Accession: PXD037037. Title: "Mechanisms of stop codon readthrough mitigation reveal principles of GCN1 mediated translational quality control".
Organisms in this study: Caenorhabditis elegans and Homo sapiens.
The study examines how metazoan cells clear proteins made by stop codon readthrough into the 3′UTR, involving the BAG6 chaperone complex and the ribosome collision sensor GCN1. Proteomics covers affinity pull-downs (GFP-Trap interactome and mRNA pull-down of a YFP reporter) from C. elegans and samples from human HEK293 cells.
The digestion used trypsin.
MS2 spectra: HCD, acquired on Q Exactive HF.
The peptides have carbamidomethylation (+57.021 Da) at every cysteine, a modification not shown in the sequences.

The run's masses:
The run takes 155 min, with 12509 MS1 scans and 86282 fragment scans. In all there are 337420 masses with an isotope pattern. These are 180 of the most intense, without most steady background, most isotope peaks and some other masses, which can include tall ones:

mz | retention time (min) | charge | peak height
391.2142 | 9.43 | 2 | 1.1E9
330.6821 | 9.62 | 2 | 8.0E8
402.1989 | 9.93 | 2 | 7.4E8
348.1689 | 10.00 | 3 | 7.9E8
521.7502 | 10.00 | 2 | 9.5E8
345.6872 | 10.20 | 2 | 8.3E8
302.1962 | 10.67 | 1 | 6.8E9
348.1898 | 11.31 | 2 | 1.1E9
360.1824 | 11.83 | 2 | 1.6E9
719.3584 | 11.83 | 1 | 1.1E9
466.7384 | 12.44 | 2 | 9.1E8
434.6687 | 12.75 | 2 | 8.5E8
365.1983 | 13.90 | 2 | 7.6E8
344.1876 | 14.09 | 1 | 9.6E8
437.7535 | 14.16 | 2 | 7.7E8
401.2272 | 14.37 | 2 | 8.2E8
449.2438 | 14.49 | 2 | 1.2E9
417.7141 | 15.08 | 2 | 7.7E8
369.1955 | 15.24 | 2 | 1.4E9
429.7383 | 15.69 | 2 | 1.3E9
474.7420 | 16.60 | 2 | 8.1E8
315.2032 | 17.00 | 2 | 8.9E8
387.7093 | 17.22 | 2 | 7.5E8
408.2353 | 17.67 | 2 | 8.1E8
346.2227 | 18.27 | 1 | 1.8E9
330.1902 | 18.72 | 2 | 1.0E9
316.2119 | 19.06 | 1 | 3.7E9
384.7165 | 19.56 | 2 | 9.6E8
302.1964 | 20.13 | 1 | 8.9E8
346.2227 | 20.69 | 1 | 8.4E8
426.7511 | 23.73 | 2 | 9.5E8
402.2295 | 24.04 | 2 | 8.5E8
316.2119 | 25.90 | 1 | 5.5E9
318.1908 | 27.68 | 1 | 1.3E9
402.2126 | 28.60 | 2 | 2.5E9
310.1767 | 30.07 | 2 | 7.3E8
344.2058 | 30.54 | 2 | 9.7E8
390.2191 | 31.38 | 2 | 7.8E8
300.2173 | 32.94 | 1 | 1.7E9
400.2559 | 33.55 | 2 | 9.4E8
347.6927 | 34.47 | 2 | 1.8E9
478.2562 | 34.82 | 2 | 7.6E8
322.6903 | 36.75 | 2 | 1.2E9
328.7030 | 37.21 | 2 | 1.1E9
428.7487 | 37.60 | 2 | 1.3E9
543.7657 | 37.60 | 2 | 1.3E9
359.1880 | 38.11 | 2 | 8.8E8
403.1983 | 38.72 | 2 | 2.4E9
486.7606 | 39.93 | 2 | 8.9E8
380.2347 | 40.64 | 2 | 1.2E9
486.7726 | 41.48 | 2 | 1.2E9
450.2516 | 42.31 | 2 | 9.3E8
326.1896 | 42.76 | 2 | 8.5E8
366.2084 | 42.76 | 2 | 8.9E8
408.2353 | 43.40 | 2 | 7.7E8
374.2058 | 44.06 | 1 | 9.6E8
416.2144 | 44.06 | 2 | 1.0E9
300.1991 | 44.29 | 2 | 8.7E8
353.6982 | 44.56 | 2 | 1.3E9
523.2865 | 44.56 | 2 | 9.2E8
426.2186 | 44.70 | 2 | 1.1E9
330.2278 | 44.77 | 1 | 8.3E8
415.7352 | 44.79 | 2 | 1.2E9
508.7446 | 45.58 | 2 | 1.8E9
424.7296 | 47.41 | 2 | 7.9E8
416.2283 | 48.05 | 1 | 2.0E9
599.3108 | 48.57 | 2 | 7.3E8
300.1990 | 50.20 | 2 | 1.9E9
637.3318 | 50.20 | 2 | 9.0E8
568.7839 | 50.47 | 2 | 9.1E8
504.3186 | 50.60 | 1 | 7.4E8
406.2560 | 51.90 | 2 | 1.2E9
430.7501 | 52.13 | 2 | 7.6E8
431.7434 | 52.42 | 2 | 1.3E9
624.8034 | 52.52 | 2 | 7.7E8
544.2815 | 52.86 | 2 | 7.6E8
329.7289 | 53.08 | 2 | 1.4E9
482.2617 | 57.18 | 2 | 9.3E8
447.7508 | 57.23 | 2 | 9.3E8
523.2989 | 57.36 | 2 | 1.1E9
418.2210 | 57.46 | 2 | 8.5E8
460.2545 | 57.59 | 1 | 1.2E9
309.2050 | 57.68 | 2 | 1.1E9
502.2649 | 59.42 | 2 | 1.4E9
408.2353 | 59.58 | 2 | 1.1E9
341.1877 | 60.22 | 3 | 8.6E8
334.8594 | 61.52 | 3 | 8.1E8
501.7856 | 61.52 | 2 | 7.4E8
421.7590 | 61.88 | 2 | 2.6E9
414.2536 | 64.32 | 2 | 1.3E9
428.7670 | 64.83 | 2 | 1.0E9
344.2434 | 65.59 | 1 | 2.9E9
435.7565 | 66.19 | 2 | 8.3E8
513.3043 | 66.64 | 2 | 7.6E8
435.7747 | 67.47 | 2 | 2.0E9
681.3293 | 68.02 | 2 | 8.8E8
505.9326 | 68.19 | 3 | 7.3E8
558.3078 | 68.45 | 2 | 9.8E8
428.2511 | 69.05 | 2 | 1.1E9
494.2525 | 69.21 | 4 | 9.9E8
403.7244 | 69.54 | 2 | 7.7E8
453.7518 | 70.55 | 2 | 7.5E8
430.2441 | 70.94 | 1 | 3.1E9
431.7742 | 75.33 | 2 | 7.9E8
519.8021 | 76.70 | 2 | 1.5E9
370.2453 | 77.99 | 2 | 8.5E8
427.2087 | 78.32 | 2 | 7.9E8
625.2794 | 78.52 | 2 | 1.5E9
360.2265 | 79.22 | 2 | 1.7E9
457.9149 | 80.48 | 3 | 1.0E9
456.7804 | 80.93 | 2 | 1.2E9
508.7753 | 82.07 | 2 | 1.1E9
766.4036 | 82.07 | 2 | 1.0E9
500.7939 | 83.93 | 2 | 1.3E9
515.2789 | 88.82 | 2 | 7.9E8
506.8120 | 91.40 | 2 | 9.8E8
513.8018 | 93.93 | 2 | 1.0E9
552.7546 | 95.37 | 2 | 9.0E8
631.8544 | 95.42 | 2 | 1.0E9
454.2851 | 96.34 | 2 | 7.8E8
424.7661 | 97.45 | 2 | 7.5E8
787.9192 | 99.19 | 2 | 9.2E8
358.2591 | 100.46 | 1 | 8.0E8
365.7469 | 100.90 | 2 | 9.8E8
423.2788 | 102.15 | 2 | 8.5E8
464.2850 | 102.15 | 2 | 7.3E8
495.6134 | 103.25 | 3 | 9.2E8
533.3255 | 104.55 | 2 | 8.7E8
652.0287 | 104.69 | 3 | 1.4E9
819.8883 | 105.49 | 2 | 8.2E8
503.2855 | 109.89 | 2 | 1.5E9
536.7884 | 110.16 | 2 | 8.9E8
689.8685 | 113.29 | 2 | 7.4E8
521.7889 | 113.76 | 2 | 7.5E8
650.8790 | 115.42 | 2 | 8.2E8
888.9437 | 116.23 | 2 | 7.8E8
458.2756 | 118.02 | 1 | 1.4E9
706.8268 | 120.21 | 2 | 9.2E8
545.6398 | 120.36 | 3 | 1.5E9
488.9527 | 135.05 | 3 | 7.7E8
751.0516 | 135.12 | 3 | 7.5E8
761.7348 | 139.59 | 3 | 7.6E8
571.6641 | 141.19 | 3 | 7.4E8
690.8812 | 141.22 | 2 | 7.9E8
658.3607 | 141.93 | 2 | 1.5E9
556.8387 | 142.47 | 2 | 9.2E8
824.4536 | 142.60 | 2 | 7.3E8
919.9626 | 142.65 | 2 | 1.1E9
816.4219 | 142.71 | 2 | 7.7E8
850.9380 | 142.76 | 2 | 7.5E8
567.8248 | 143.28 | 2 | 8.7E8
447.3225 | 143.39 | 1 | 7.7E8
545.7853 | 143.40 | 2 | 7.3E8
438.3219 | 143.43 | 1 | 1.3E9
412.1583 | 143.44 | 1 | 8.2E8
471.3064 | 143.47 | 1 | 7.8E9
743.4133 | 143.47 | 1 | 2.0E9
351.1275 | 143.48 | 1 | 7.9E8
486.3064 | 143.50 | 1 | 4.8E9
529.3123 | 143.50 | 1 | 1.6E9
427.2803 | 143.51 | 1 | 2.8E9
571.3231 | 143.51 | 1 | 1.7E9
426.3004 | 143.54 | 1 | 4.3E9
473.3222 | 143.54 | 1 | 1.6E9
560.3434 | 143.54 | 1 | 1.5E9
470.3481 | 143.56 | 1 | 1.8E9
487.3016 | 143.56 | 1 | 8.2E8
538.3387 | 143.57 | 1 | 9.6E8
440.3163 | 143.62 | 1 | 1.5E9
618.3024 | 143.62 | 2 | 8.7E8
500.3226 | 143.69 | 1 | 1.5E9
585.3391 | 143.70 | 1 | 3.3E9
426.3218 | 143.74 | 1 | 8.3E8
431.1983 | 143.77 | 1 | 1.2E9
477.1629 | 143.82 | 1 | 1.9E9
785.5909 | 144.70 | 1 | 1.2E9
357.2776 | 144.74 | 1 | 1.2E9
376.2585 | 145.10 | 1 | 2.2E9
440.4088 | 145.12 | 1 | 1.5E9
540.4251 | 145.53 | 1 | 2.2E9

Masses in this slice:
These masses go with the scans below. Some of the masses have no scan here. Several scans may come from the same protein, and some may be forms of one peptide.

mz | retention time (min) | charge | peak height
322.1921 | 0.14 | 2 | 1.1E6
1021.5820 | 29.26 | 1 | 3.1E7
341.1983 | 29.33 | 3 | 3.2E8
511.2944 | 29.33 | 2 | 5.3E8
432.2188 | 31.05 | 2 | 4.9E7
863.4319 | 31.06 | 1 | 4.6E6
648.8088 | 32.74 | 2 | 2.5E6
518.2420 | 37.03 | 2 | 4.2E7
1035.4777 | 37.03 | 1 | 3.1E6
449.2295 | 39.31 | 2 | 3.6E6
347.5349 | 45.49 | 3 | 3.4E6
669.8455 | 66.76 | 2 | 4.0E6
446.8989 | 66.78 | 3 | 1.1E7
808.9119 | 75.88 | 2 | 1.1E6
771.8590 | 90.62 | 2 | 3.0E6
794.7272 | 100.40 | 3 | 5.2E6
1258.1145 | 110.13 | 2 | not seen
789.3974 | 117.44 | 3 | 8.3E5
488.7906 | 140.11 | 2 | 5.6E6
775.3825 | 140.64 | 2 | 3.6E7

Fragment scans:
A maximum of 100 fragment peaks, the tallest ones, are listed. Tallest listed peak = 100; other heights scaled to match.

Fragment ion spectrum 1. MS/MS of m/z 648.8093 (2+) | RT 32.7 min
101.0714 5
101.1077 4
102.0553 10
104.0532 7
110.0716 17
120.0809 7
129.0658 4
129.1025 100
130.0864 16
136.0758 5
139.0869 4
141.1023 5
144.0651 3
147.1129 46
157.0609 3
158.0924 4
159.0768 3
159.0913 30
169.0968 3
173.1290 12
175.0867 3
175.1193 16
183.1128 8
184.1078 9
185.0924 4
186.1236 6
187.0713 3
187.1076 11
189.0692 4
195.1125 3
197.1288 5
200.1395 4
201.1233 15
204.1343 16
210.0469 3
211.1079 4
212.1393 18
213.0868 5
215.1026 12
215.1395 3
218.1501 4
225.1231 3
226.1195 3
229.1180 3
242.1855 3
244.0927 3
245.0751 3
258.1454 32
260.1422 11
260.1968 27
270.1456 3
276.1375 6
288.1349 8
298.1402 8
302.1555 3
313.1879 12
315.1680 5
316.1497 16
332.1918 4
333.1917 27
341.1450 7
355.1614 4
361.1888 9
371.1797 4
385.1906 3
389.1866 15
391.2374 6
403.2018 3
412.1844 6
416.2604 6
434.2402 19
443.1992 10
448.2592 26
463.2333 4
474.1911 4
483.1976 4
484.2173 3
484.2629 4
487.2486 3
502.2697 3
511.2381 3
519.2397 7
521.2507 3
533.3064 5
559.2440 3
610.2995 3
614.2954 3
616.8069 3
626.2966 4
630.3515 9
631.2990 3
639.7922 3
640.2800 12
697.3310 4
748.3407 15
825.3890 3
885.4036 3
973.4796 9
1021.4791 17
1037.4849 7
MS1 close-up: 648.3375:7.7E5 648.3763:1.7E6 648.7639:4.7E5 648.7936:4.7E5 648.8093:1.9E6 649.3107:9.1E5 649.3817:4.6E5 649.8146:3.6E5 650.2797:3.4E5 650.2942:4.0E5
Match: MKPDQAFM[Oxidation]QGK
Assignment confidence: toss-up, 60%
Alternatives: M[Oxidation]KPDQAFMQGK - toss-up, 40%
Too few site-determining ions to place the modification firmly.
Source protein: Non-specific lipid-transfer protein-like 1 (nlt-1, Q23655)
Interpreted peaks under the best match: {"101.0714": "immonium Q", "101.1077": "immonium K", "104.0532": "immonium M", "120.0809": "immonium F", "129.1025": "y1-H2O", "130.0864": "y1-NH3", "147.1129": "y1", "186.1236": "y2-H2O", "187.1076": "y2-NH3", "204.1343": "y2", "260.1422": "b2", "315.1680": "y3-NH3", "332.1918": "y3", "519.2397": "y9^2+", "616.8069": "prec-CH4SO^2+", "626.2966": "y5", "697.3310": "y6", "825.3890": "y7", "973.4796": "y9-CH4SO", "1037.4849": "y9"}

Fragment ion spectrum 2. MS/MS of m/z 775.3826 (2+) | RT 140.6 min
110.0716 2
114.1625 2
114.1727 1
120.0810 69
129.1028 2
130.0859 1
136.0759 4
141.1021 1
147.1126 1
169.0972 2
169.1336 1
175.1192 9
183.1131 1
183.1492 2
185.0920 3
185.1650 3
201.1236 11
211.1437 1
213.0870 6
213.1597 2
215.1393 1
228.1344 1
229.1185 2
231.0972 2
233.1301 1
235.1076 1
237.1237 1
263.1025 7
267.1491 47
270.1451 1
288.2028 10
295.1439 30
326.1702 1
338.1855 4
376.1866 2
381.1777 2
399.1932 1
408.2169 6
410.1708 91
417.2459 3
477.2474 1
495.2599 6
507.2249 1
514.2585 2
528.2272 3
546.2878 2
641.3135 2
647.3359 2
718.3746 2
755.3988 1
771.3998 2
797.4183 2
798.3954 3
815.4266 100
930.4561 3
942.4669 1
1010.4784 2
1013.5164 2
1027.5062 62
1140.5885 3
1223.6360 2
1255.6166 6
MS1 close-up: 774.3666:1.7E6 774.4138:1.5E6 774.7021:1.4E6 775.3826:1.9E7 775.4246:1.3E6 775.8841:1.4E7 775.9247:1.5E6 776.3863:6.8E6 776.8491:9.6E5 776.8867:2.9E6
Match: FFDIPDPATEEIR
Assignment confidence: near certain, 99%
Source protein: Peroxisomal membrane protein PEX14 (prx-14, Q93930)
Interpreted peaks: {"120.0810": "immonium F", "141.1021": "internal PA-CO", "169.0972": "internal PA", "175.1192": "y1", "183.1492": "internal IP-CO", "185.0920": "internal PD-CO", "201.1236": "internal DI-CO", "211.1437": "internal IP", "213.0870": "internal PD", "229.1185": "internal DI", "231.0972": "internal TE", "235.1076": "internal FD-CO", "263.1025": "internal FD", "267.1491": "a2", "270.1451": "internal PAT", "288.2028": "y2", "295.1439": "b2", "326.1702": "internal DIP", "376.1866": "internal FDI", "381.1777": "internal PDPA", "408.2169": "y7^2+", "410.1708": "b3", "417.2459": "y3", "514.2585": "y9^2+", "528.2272": "internal PATEE", "546.2878": "y4", "641.3135": "internal PATEEI", "647.3359": "y5", "718.3746": "y6", "797.4183": "y7-H2O", "798.3954": "y7-NH3", "815.4266": "y7", "930.4561": "y8", "1010.4784": "y9-NH3", "1027.5062": "y9", "1140.5885": "y10", "1255.6166": "y11"}

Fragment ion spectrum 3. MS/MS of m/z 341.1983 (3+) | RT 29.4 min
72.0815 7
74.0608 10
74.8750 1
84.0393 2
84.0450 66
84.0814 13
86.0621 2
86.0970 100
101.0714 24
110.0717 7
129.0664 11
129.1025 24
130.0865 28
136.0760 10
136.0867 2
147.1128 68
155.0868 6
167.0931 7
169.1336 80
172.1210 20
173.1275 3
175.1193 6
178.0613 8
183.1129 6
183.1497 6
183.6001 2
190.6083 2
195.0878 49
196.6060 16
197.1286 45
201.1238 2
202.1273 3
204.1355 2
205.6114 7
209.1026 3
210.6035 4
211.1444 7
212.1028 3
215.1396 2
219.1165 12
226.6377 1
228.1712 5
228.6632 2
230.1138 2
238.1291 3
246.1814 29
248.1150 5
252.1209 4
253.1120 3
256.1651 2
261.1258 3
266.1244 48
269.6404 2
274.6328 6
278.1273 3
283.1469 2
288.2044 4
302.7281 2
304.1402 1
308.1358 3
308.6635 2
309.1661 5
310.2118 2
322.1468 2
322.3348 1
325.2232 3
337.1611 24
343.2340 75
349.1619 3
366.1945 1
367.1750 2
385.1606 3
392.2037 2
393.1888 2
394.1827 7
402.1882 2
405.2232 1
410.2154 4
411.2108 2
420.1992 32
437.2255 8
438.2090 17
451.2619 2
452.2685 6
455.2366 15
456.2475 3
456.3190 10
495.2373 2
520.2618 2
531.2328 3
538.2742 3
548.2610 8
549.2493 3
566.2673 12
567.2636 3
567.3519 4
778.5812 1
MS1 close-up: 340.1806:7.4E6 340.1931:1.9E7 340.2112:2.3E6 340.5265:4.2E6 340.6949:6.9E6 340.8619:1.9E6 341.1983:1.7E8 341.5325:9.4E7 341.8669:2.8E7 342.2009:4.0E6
Match: GHAATQLPVK
Assignment confidence: near certain, 99%
Source protein: Large ribosomal subunit protein eL36 (rpl-36, P49181)
Interpreted peaks: {"72.0815": "immonium V", "74.0608": "y1^2+", "84.0450": "immonium Q-NH3", "84.0814": "immonium K-NH3", "86.0970": "immonium L/I", "101.0714": "immonium Q", "110.0717": "immonium H", "129.1025": "y1-H2O", "130.0865": "y1-NH3", "147.1128": "y1", "167.0931": "a2", "169.1336": "internal PV-CO", "172.1210": "y3^2+", "183.1497": "internal LP-CO", "195.0878": "b2", "197.1286": "internal PV", "209.1026": "internal HA", "210.6035": "b5-H2O^2+", "211.1444": "internal LP", "212.1028": "internal TQ-H2O", "228.1712": "y2-H2O", "228.6632": "y4^2+", "230.1138": "internal TQ", "238.1291": "a3", "246.1814": "y2", "248.1150": "b3-H2O", "266.1244": "b3", "274.6328": "b6-H2O^2+", "309.1661": "a4", "310.2118": "internal LPV", "325.2232": "y3-H2O", "337.1611": "b4", "343.2340": "y3", "410.2154": "a5", "420.1992": "b5-H2O", "438.2090": "b5", "456.3190": "y4", "538.2742": "a6", "548.2610": "b6-H2O", "566.2673": "b6", "567.3519": "y5-NH3"}

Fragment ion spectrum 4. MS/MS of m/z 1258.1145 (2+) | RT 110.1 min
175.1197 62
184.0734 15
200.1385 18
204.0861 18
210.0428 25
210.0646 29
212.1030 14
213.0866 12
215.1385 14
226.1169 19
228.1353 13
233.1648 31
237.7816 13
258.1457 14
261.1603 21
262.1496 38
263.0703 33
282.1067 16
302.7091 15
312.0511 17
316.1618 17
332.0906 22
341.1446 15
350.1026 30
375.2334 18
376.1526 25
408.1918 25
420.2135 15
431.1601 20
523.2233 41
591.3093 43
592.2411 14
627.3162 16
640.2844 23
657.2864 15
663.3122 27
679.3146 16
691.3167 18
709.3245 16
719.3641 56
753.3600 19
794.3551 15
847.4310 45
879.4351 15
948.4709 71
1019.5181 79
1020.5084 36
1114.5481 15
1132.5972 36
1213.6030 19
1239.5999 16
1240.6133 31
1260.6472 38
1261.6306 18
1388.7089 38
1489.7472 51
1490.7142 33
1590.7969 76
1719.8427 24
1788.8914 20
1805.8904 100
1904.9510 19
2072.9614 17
Match: FIM[Oxidation]DSVSQTTQQLATQQSEISR selected as M+1
Assignment confidence: near certain, 99%
Source protein: Peroxisomal membrane protein PEX14 (prx-14, Q93930)
Interpreted peaks: {"175.1197": "y1", "233.1648": "a2", "261.1603": "b2", "262.1496": "y2", "263.0703": "internal M[Oxidation]D", "332.0906": "internal M[Oxidation]DS-H2O", "350.1026": "internal M[Oxidation]DS", "375.2334": "y3", "376.1526": "internal IM[Oxidation]D", "408.1918": "b3", "523.2233": "b4", "591.3093": "y5", "592.2411": "b5-H2O", "691.3167": "b6-H2O", "709.3245": "b6", "719.3641": "y6", "847.4310": "y7", "948.4709": "y8", "1019.5181": "y9", "1132.5972": "y10", "1260.6472": "y11", "1388.7089": "y12", "1489.7472": "y13", "1590.7969": "y14", "1788.8914": "y16-NH3", "1805.8904": "y16", "1904.9510": "y17"}

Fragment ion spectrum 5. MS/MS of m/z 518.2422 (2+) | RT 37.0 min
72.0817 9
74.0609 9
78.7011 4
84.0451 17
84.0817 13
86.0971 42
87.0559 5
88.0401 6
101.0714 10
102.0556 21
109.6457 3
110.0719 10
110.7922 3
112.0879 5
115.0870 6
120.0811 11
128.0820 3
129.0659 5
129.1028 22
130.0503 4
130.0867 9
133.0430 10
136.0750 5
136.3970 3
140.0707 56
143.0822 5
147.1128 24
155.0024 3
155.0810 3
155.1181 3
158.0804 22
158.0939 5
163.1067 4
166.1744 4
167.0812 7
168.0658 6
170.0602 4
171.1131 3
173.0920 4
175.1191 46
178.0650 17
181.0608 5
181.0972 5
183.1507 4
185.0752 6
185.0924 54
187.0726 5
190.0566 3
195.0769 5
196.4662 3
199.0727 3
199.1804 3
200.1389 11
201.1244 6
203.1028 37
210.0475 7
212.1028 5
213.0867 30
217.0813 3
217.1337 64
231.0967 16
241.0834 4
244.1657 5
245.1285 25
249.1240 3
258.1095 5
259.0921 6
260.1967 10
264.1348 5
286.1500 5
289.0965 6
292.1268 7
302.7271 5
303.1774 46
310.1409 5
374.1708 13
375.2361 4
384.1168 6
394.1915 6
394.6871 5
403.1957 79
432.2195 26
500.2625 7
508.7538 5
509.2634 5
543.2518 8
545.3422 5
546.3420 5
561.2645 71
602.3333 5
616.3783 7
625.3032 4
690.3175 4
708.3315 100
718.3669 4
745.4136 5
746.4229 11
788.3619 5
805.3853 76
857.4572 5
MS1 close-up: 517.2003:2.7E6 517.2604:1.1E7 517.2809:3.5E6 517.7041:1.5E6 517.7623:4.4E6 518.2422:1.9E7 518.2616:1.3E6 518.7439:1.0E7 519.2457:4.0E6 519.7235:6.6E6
Match: ETPFEEQR
Assignment confidence: near certain, 99%
Source protein: Peroxisomal membrane protein PEX14 (prx-14, Q93930)
Interpreted peaks: {"74.0609": "immonium T", "84.0451": "immonium E-H2O", "101.0714": "immonium Q", "102.0556": "a1", "112.0879": "immonium R-NH3", "120.0811": "immonium F", "158.0939": "y1-NH3", "175.1191": "y1", "203.1028": "a2", "213.0867": "b2-H2O", "217.1337": "internal PF-CO", "231.0967": "b2", "241.0834": "internal EE-H2O", "245.1285": "internal PF", "258.1095": "internal EQ", "259.0921": "internal EE", "286.1500": "y2-NH3", "303.1774": "y2", "310.1409": "b3-H2O", "374.1708": "internal PFE", "394.1915": "y6-H2O^2+", "394.6871": "y6-NH3^2+", "403.1957": "y6^2+", "432.2195": "y3", "543.2518": "y4-H2O", "561.2645": "y4", "690.3175": "y5-H2O", "708.3315": "y5", "788.3619": "y6-NH3", "805.3853": "y6"}

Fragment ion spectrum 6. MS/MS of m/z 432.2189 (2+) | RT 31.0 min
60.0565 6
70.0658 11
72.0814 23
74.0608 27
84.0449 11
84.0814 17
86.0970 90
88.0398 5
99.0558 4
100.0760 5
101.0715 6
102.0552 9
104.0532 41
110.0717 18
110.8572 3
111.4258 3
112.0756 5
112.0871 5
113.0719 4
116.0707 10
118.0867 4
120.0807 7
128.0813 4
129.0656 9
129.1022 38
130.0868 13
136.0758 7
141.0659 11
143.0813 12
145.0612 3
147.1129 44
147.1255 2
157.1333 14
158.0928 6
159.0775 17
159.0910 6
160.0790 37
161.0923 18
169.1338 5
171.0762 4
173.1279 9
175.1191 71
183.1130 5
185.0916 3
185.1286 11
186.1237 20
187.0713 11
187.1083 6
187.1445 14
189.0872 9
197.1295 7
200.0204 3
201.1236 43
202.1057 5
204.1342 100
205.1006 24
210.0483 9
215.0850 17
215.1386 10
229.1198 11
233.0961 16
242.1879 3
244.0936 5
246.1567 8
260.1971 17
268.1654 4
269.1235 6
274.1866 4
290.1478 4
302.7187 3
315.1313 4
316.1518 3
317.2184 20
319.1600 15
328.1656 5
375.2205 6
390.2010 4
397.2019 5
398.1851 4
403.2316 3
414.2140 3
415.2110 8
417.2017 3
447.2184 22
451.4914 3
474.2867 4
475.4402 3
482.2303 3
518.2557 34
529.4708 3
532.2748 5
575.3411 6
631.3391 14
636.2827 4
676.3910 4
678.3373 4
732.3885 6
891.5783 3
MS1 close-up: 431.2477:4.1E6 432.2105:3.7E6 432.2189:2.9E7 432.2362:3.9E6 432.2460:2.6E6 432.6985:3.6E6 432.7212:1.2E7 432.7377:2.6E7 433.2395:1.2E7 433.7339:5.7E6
Match: MTIAGADGK
Assignment confidence: near certain, 99%
Source protein: Non-specific lipid-transfer protein-like 1 (nlt-1, Q23655)
Interpreted peaks: {"74.0608": "immonium T", "84.0814": "immonium K-NH3", "86.0970": "immonium L/I", "88.0398": "immonium D", "104.0532": "immonium M", "129.1022": "y1-H2O", "130.0868": "y1-NH3", "147.1129": "y1", "186.1237": "y2-H2O", "187.1083": "y2-NH3", "204.1342": "y2", "205.1006": "a2", "215.0850": "b2-H2O", "233.0961": "b2", "244.0936": "internal GAD", "315.1313": "internal AGAD", "319.1600": "y3", "328.1656": "b3-H2O", "390.2010": "y4", "447.2184": "y5", "518.2557": "y6", "631.3391": "y7", "732.3885": "y8"}

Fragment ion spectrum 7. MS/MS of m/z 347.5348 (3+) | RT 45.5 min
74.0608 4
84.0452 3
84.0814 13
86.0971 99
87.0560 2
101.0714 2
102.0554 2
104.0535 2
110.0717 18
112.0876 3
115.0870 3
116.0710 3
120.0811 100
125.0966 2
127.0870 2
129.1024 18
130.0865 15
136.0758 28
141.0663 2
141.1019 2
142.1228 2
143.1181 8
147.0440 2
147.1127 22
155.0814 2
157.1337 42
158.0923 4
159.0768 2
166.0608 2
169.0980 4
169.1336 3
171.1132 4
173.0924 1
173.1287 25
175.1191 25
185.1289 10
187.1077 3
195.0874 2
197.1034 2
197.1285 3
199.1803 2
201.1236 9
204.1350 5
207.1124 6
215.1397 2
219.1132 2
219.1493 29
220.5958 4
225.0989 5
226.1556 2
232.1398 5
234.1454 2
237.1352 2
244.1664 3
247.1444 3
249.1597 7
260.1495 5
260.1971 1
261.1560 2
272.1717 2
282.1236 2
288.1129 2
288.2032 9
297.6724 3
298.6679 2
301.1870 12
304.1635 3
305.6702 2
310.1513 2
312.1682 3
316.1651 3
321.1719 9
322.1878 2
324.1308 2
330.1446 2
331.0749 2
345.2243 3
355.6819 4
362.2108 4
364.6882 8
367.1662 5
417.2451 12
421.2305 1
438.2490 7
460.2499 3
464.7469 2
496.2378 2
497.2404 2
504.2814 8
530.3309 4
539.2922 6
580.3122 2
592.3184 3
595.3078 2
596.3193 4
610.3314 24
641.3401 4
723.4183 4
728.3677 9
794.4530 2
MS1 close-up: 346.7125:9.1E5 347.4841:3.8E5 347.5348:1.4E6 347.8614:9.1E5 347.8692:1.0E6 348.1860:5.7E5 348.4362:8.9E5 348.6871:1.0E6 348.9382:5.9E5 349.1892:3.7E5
Match: FVAIATHGPK
Assignment confidence: near certain, 99%
Source protein: Long chain fatty acid elongase 1 (elo-1, G5EEE5)
Interpreted peaks: {"74.0608": "y1^2+", "84.0814": "immonium K-NH3", "86.0971": "immonium L/I", "110.0717": "immonium H", "120.0811": "immonium F", "127.0870": "internal GP-CO", "129.1024": "y1-H2O", "130.0865": "y1-NH3", "143.1181": "internal VA-CO", "147.1127": "y1", "155.0814": "internal GP", "157.1337": "internal AI-CO", "171.1132": "internal VA", "173.0924": "internal AT", "185.1289": "internal AI", "195.0874": "internal HG", "219.1493": "a2", "226.1556": "y2-H2O", "244.1664": "y2", "247.1444": "b2", "301.1870": "y3", "305.6702": "y6^2+", "310.1513": "internal ATH", "362.2108": "y7^2+", "438.2490": "y4", "539.2922": "y5", "592.3184": "y6-H2O", "610.3314": "y6", "723.4183": "y7", "794.4530": "y8"}

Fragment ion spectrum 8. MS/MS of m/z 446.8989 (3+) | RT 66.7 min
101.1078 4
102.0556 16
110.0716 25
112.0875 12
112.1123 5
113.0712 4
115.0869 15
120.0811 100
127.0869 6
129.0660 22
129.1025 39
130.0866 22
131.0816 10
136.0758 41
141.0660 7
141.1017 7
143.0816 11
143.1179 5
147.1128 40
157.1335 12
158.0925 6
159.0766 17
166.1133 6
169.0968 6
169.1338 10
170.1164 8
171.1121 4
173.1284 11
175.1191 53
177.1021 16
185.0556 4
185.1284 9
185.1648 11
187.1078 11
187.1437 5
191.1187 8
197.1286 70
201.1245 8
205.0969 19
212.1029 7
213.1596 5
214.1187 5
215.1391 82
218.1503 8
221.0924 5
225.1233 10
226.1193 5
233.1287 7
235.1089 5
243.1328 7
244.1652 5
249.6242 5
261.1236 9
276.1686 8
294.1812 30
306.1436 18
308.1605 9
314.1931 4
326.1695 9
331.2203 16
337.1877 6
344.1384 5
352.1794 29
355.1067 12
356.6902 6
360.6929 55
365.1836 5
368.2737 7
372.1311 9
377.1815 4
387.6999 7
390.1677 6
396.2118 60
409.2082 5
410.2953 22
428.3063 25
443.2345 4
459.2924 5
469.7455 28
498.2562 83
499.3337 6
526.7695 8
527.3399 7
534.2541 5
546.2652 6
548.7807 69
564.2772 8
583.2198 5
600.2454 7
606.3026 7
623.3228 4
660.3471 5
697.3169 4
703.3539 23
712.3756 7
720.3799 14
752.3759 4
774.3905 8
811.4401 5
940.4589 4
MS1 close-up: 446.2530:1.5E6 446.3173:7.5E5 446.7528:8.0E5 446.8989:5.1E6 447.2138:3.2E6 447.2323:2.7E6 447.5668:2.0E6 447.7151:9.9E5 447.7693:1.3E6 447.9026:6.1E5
Match: EITGFAPYERR
Assignment confidence: near certain, 99%
Source protein: Large ribosomal subunit protein eL36 (rpl-36, P49181)
Interpreted peaks: {"102.0556": "a1", "112.0875": "immonium R-NH3", "120.0811": "immonium F", "131.0816": "internal TG-CO", "136.0758": "immonium Y", "141.0660": "internal TG-H2O", "141.1017": "internal AP-CO", "158.0925": "y1-NH3", "159.0766": "internal TG", "166.1133": "y2^2+", "169.0968": "internal AP", "175.1191": "y1", "177.1021": "internal GF-CO", "205.0969": "internal GF", "215.1391": "a2", "225.1233": "b2-H2O", "233.1287": "internal PY-CO", "243.1328": "b2", "261.1236": "internal PY", "306.1436": "internal TGF", "314.1931": "y2-NH3", "326.1695": "b3-H2O", "331.2203": "y2", "352.1794": "y5-NH3^2+", "360.6929": "y5^2+", "377.1815": "internal TGFA", "387.6999": "y6-NH3^2+", "390.1677": "internal PYE", "396.2118": "y6^2+", "443.2345": "y3-NH3", "469.7455": "y7^2+", "498.2562": "y8^2+", "546.2652": "internal PYER", "548.7807": "y9^2+", "606.3026": "y4-NH3", "623.3228": "y4", "703.3539": "y5-NH3", "720.3799": "y5", "774.3905": "y6-NH3"}

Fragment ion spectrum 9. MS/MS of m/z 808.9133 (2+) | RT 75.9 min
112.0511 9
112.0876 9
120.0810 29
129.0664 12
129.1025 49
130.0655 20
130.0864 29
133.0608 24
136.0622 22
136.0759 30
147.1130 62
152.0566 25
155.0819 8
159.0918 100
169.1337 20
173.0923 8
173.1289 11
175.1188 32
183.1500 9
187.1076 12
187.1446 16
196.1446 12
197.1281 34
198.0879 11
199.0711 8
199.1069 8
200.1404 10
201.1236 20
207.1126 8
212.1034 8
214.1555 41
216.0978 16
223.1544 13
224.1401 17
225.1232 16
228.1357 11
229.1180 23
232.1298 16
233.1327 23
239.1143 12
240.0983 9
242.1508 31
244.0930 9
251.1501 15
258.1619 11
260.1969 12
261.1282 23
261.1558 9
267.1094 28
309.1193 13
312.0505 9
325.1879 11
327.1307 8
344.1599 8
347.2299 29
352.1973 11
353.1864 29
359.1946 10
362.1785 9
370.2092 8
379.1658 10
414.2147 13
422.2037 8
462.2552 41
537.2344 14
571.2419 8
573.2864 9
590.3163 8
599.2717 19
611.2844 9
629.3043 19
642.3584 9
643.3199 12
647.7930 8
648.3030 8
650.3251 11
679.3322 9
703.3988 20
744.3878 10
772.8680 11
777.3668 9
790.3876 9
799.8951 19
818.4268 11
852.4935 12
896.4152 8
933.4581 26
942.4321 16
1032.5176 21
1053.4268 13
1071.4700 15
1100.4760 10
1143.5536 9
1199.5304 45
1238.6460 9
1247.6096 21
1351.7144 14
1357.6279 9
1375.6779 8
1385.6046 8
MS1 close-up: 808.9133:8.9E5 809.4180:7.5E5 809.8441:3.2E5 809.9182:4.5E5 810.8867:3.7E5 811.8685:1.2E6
Match: QLQSQVDDLQN[Deamidated]SIK
Assignment confidence: near certain, 99%
Source protein: Peroxisomal membrane protein PEX14 (prx-14, Q93930)
Interpreted peaks: {"129.1025": "y1-H2O", "130.0864": "y1-NH3", "147.1130": "y1", "214.1555": "a2", "224.1401": "b2-H2O", "225.1232": "b2-NH3", "242.1508": "b2", "260.1969": "y2", "344.1599": "internal QSQ", "347.2299": "y3", "352.1973": "b3-H2O", "353.1864": "b3-NH3", "370.2092": "b3", "462.2552": "y4", "573.2864": "y5-NH3", "590.3163": "y5", "679.3322": "y12-H2O^2+", "703.3988": "y6", "818.4268": "y7", "896.4152": "b8-H2O", "933.4581": "y8", "1032.5176": "y9", "1143.5536": "y10-NH3", "1247.6096": "y11", "1357.6279": "b12", "1375.6779": "y12"}

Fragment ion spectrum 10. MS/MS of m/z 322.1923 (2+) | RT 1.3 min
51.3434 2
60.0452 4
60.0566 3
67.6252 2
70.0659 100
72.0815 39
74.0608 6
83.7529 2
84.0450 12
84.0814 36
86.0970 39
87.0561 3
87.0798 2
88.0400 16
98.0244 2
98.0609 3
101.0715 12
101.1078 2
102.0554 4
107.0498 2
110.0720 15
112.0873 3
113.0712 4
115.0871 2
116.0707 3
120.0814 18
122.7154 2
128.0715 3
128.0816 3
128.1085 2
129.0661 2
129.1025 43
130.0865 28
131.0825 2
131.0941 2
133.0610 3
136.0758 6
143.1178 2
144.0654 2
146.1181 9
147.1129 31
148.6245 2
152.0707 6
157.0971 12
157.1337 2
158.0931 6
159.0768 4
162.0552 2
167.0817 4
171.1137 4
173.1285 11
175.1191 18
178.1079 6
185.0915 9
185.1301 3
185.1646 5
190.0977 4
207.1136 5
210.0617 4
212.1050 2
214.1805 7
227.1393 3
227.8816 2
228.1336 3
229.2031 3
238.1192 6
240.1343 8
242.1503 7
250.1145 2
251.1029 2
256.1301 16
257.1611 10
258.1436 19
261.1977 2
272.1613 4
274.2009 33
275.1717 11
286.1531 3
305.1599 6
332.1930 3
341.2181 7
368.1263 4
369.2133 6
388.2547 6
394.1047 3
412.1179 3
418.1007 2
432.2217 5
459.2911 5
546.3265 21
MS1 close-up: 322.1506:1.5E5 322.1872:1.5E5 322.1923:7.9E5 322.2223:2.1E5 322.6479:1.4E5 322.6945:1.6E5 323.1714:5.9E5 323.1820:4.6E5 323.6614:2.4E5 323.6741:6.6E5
Match: not identified

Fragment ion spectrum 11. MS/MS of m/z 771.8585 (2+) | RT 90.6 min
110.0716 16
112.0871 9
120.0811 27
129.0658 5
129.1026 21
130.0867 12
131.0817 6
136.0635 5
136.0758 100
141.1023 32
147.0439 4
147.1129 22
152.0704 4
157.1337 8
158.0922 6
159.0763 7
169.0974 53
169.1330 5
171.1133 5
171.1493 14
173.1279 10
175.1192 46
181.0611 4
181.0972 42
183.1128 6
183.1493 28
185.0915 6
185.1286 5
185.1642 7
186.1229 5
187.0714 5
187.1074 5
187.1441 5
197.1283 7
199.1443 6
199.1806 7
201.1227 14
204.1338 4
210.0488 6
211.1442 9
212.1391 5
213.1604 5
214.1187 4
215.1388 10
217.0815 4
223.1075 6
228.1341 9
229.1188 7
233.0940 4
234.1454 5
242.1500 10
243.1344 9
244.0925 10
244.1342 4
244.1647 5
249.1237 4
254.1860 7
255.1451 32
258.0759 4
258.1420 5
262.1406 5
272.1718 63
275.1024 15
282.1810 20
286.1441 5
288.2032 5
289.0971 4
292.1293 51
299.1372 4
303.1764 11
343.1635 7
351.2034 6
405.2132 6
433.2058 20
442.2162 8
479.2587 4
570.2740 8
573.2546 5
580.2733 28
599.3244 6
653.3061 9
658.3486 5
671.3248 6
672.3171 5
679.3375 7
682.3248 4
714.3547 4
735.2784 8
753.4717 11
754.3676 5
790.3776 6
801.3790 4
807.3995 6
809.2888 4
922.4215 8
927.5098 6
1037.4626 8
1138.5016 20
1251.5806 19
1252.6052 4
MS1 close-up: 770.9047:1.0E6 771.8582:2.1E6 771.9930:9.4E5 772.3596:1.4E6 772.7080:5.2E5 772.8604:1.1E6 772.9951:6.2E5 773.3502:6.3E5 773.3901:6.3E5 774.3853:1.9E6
Match: YQLTDDQVFGNDK
Assignment confidence: near certain, 99%
Source protein: Chitobiosyldiphosphodolichol beta-mannosyltransferase (algn-1, Q22797)
Interpreted peaks: {"120.0811": "immonium F", "129.1026": "y1-H2O", "130.0867": "y1-NH3", "136.0758": "immonium Y", "147.1129": "y1", "262.1406": "y2", "275.1024": "b2-NH3", "292.1293": "b2", "343.1635": "internal DQV", "405.2132": "b3", "433.2058": "y4", "580.2733": "y5", "679.3375": "y6", "790.3776": "y7-NH3", "807.3995": "y7", "922.4215": "y8", "1037.4626": "y9", "1138.5016": "y10", "1251.5806": "y11"}

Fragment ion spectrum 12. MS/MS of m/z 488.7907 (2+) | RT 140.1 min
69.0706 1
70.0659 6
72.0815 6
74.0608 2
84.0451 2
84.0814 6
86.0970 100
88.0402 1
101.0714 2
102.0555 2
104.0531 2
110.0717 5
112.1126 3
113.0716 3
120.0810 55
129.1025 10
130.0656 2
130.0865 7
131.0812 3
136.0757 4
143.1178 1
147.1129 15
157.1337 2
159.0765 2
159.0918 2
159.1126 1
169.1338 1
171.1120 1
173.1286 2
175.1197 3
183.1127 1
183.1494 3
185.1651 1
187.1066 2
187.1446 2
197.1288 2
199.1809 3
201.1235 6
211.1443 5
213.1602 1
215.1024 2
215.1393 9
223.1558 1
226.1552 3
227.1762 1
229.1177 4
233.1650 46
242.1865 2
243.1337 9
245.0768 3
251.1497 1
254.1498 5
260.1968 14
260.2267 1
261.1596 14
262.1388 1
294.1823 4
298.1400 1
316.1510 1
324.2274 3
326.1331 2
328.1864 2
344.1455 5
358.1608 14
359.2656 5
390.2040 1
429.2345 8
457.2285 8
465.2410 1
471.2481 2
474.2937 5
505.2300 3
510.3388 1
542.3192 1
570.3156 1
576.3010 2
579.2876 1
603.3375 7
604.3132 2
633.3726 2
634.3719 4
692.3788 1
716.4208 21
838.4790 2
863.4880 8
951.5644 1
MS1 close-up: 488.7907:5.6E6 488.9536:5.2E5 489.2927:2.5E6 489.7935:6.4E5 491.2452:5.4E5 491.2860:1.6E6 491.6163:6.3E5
Match: LFLEDVLK
Assignment confidence: near certain, 99%
Source protein: CAB39 protein (CELE_F56A8.9, C0P287)
Interpreted peaks: {"72.0815": "immonium V", "84.0451": "immonium E-H2O", "84.0814": "immonium K-NH3", "86.0970": "immonium L/I", "88.0402": "immonium D", "102.0555": "immonium E", "120.0810": "immonium F", "129.1025": "y1-H2O", "130.0865": "y1-NH3", "147.1129": "y1", "185.1651": "internal VL-CO", "187.1066": "internal DV-CO", "213.1602": "internal VL", "215.1024": "internal DV", "215.1393": "internal LE-CO", "233.1650": "a2", "242.1865": "y2-H2O", "243.1337": "internal LE", "245.0768": "internal ED", "260.1968": "y2", "261.1596": "b2", "326.1331": "internal EDV-H2O", "328.1864": "internal DVL", "344.1455": "internal EDV", "358.1608": "internal LED", "359.2656": "y3", "390.2040": "internal FLE", "457.2285": "internal LEDV", "474.2937": "y4", "505.2300": "internal FLED", "603.3375": "y5", "716.4208": "y6", "863.4880": "y7"}

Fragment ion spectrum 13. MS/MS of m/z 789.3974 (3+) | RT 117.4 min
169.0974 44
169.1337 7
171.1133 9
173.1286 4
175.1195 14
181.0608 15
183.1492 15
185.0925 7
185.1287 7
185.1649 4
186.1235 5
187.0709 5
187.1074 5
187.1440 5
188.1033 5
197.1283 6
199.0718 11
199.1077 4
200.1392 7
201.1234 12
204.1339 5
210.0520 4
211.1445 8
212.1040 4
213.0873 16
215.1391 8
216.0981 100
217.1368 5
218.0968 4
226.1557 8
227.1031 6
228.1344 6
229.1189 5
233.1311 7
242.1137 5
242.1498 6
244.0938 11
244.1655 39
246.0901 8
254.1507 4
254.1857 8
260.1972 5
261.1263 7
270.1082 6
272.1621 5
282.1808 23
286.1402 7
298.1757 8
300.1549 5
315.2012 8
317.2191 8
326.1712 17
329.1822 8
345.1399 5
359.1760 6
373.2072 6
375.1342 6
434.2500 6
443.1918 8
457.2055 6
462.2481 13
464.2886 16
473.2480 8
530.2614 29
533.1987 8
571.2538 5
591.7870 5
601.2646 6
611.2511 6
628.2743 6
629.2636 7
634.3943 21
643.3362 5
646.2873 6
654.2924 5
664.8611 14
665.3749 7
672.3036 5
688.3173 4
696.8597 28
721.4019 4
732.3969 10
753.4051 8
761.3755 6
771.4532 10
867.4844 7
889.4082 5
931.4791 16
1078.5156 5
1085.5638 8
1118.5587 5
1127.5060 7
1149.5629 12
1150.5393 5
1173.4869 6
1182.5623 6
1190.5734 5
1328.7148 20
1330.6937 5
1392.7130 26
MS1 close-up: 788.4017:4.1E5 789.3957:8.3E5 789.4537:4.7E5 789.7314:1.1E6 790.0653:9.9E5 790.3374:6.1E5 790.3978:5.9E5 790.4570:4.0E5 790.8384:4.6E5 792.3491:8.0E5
Match: SQIGTENMIPIGGHPQM[Oxidation]MIAPK
Assignment confidence: toss-up, 50%
Alternatives: SQIGTENMIPIGGHPQMM[Oxidation]IAPK - toss-up, 40%
Too few site-determining ions to place the modification firmly.
Source protein: Peroxisomal membrane protein PEX14 (prx-14, Q93930)
Interpreted peaks under the best match: {"188.1033": "a2", "199.0718": "b2-NH3", "216.0981": "b2", "226.1557": "y2-H2O", "228.1344": "internal IGG", "244.1655": "y2", "254.1507": "internal IGT-H2O", "272.1621": "internal IGT", "282.1808": "internal IAP", "298.1757": "y3-NH3", "315.2012": "y3", "329.1822": "b3", "345.1399": "internal TEN", "359.1760": "internal NMI", "375.1342": "internal ENM", "462.2481": "internal PIGGH", "591.7870": "y11^2+", "664.8611": "y13-CH4SO^2+", "688.3173": "internal PQM[Oxidation]MIA", "696.8597": "y13^2+", "721.4019": "y14-CH4SO^2+", "753.4051": "y14^2+", "931.4791": "y8", "1182.5623": "y11", "1328.7148": "y13-CH4SO", "1392.7130": "y13"}

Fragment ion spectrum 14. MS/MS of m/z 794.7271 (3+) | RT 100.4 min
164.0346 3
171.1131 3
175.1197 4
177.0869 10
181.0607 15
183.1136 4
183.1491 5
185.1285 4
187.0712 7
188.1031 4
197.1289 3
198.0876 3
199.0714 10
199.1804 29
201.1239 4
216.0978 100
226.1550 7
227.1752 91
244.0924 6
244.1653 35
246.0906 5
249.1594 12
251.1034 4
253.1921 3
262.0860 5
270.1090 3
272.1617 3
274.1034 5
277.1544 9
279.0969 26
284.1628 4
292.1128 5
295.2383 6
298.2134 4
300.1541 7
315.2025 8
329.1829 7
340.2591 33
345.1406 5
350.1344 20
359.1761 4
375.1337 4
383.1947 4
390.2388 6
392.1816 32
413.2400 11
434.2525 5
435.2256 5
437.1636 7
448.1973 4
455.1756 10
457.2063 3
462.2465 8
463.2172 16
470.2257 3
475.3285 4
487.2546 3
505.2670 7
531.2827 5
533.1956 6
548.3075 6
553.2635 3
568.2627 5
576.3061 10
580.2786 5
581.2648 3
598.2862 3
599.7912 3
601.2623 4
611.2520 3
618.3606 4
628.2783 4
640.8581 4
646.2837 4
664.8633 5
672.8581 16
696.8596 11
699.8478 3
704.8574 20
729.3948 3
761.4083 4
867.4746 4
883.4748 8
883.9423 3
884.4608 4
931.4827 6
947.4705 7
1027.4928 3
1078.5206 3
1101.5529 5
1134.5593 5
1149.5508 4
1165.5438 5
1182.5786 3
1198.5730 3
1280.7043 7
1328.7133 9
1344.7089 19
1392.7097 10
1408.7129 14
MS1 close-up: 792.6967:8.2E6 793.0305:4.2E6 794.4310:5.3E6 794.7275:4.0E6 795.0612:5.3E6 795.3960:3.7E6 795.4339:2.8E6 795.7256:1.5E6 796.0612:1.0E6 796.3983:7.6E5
Match: SQIGTENMIPIGGHPQM[Oxidation]M[Oxidation]IAPK
Assignment confidence: very likely, 90%
Source protein: Peroxisomal membrane protein PEX14 (prx-14, Q93930)
Interpreted peaks: {"188.1031": "a2", "198.0876": "b2-H2O", "199.0714": "b2-NH3", "216.0978": "b2", "226.1550": "y2-H2O", "244.1653": "y2", "272.1617": "internal IGT", "315.2025": "y3", "329.1829": "b3", "345.1406": "internal TEN", "359.1761": "internal NMI", "375.1337": "internal ENM", "462.2465": "internal PIGGH", "470.2257": "b5-NH3", "487.2546": "b5", "598.2862": "b6-H2O", "599.7912": "y11^2+", "672.8581": "y13-CH4SO^2+", "704.8574": "y13^2+", "761.4083": "y14^2+", "883.4748": "y8-CH4SO", "883.9423": "y16^2+", "947.4705": "y8", "1027.4928": "y19^2+", "1198.5730": "y11", "1344.7089": "y13-CH4SO", "1408.7129": "y13"}

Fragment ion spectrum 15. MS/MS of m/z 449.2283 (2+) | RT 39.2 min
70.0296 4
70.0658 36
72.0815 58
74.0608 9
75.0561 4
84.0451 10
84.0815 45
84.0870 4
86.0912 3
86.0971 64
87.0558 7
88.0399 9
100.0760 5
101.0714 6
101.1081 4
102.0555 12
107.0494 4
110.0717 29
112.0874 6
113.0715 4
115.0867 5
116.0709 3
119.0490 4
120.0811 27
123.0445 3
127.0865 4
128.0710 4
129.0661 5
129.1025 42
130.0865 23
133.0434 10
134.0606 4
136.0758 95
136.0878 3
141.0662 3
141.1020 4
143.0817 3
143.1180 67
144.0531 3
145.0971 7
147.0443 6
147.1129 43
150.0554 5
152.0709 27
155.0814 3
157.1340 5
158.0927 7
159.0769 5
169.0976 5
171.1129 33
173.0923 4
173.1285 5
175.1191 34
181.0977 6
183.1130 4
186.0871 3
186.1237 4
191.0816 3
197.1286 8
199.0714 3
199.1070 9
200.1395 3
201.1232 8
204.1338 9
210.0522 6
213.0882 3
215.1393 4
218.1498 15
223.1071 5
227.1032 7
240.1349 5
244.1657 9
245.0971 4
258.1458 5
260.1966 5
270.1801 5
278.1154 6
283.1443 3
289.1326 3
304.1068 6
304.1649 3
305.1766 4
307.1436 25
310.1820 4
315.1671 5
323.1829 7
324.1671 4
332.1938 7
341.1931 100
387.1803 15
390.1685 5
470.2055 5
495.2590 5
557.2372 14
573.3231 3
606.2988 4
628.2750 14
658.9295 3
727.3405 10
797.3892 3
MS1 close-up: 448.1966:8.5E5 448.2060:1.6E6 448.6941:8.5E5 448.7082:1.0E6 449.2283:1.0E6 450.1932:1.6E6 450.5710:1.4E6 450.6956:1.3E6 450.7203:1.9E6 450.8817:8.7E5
Match: GIVASYCK
Assignment confidence: near certain, 99%
Source protein: Long chain fatty acid elongase 1 (elo-1, G5EEE5)
Interpreted peaks: {"72.0815": "immonium V", "84.0815": "immonium K-NH3", "86.0971": "immonium L/I", "101.1081": "immonium K", "129.1025": "y1-H2O", "130.0865": "y1-NH3", "133.0434": "immonium C(cam)", "136.0758": "immonium Y", "143.1180": "a2", "147.1129": "y1", "171.1129": "b2", "240.1349": "internal VAS-H2O", "258.1458": "internal VAS", "270.1801": "b3", "289.1326": "y2-H2O", "307.1436": "y2", "470.2055": "y3", "557.2372": "y4", "628.2750": "y5", "727.3405": "y6"}

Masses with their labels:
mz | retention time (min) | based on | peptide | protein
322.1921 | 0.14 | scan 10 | unknown | -
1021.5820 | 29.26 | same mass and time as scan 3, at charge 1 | GHAATQLPVK | rpl-36
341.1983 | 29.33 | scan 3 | GHAATQLPVK | rpl-36
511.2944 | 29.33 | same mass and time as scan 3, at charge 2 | GHAATQLPVK | rpl-36
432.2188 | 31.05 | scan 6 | MTIAGADGK | nlt-1
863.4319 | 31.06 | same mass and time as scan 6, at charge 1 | MTIAGADGK | nlt-1
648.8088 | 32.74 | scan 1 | MKPDQAFM[Oxidation]QGK (site uncertain) | nlt-1
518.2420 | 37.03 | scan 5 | ETPFEEQR | prx-14
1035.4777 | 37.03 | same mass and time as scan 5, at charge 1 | ETPFEEQR | prx-14
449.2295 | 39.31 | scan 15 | GIVASYCK | elo-1
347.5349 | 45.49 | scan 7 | FVAIATHGPK | elo-1
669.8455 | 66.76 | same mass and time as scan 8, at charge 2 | EITGFAPYERR | rpl-36
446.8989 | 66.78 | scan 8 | EITGFAPYERR | rpl-36
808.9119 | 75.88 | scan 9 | QLQSQVDDLQN[Deamidated]SIK | prx-14
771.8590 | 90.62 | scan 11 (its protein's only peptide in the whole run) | YQLTDDQVFGNDK | algn-1 (rests on one peptide)
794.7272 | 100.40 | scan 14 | SQIGTENMIPIGGHPQM[Oxidation]M[Oxidation]IAPK | prx-14
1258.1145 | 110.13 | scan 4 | FIM[Oxidation]DSVSQTTQQLATQQSEISR selected as M+1 | prx-14
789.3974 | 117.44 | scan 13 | SQIGTENMIPIGGHPQM[Oxidation]MIAPK (site uncertain) | prx-14
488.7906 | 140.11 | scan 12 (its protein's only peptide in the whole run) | LFLEDVLK | CAB39 protein (C0P287) (rests on one peptide)
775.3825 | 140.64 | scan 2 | FFDIPDPATEEIR | prx-14

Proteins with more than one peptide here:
- Scans 1 and 6: 2 peptides of Non-specific lipid-transfer protein-like 1 (nlt-1, Q23655). These scans cover residues 32-40 and 82-92 of its 118 residues.
- Scans 2, 4, 5, 9, 13 and 14: 5 peptides of Peroxisomal membrane protein PEX14 (prx-14, Q93930). These scans cover residues 28-35, 62-83 and 116-164 of its 258 residues.
- Scans 3 and 8: 2 peptides of Large ribosomal subunit protein eL36 (rpl-36, P49181). These scans cover residues 16-25 and 48-58 of its 104 residues.
- Scans 7 and 15: 2 peptides of Long chain fatty acid elongase 1 (elo-1, G5EEE5). These scans cover residues 20-29 and 107-114 of its 288 residues.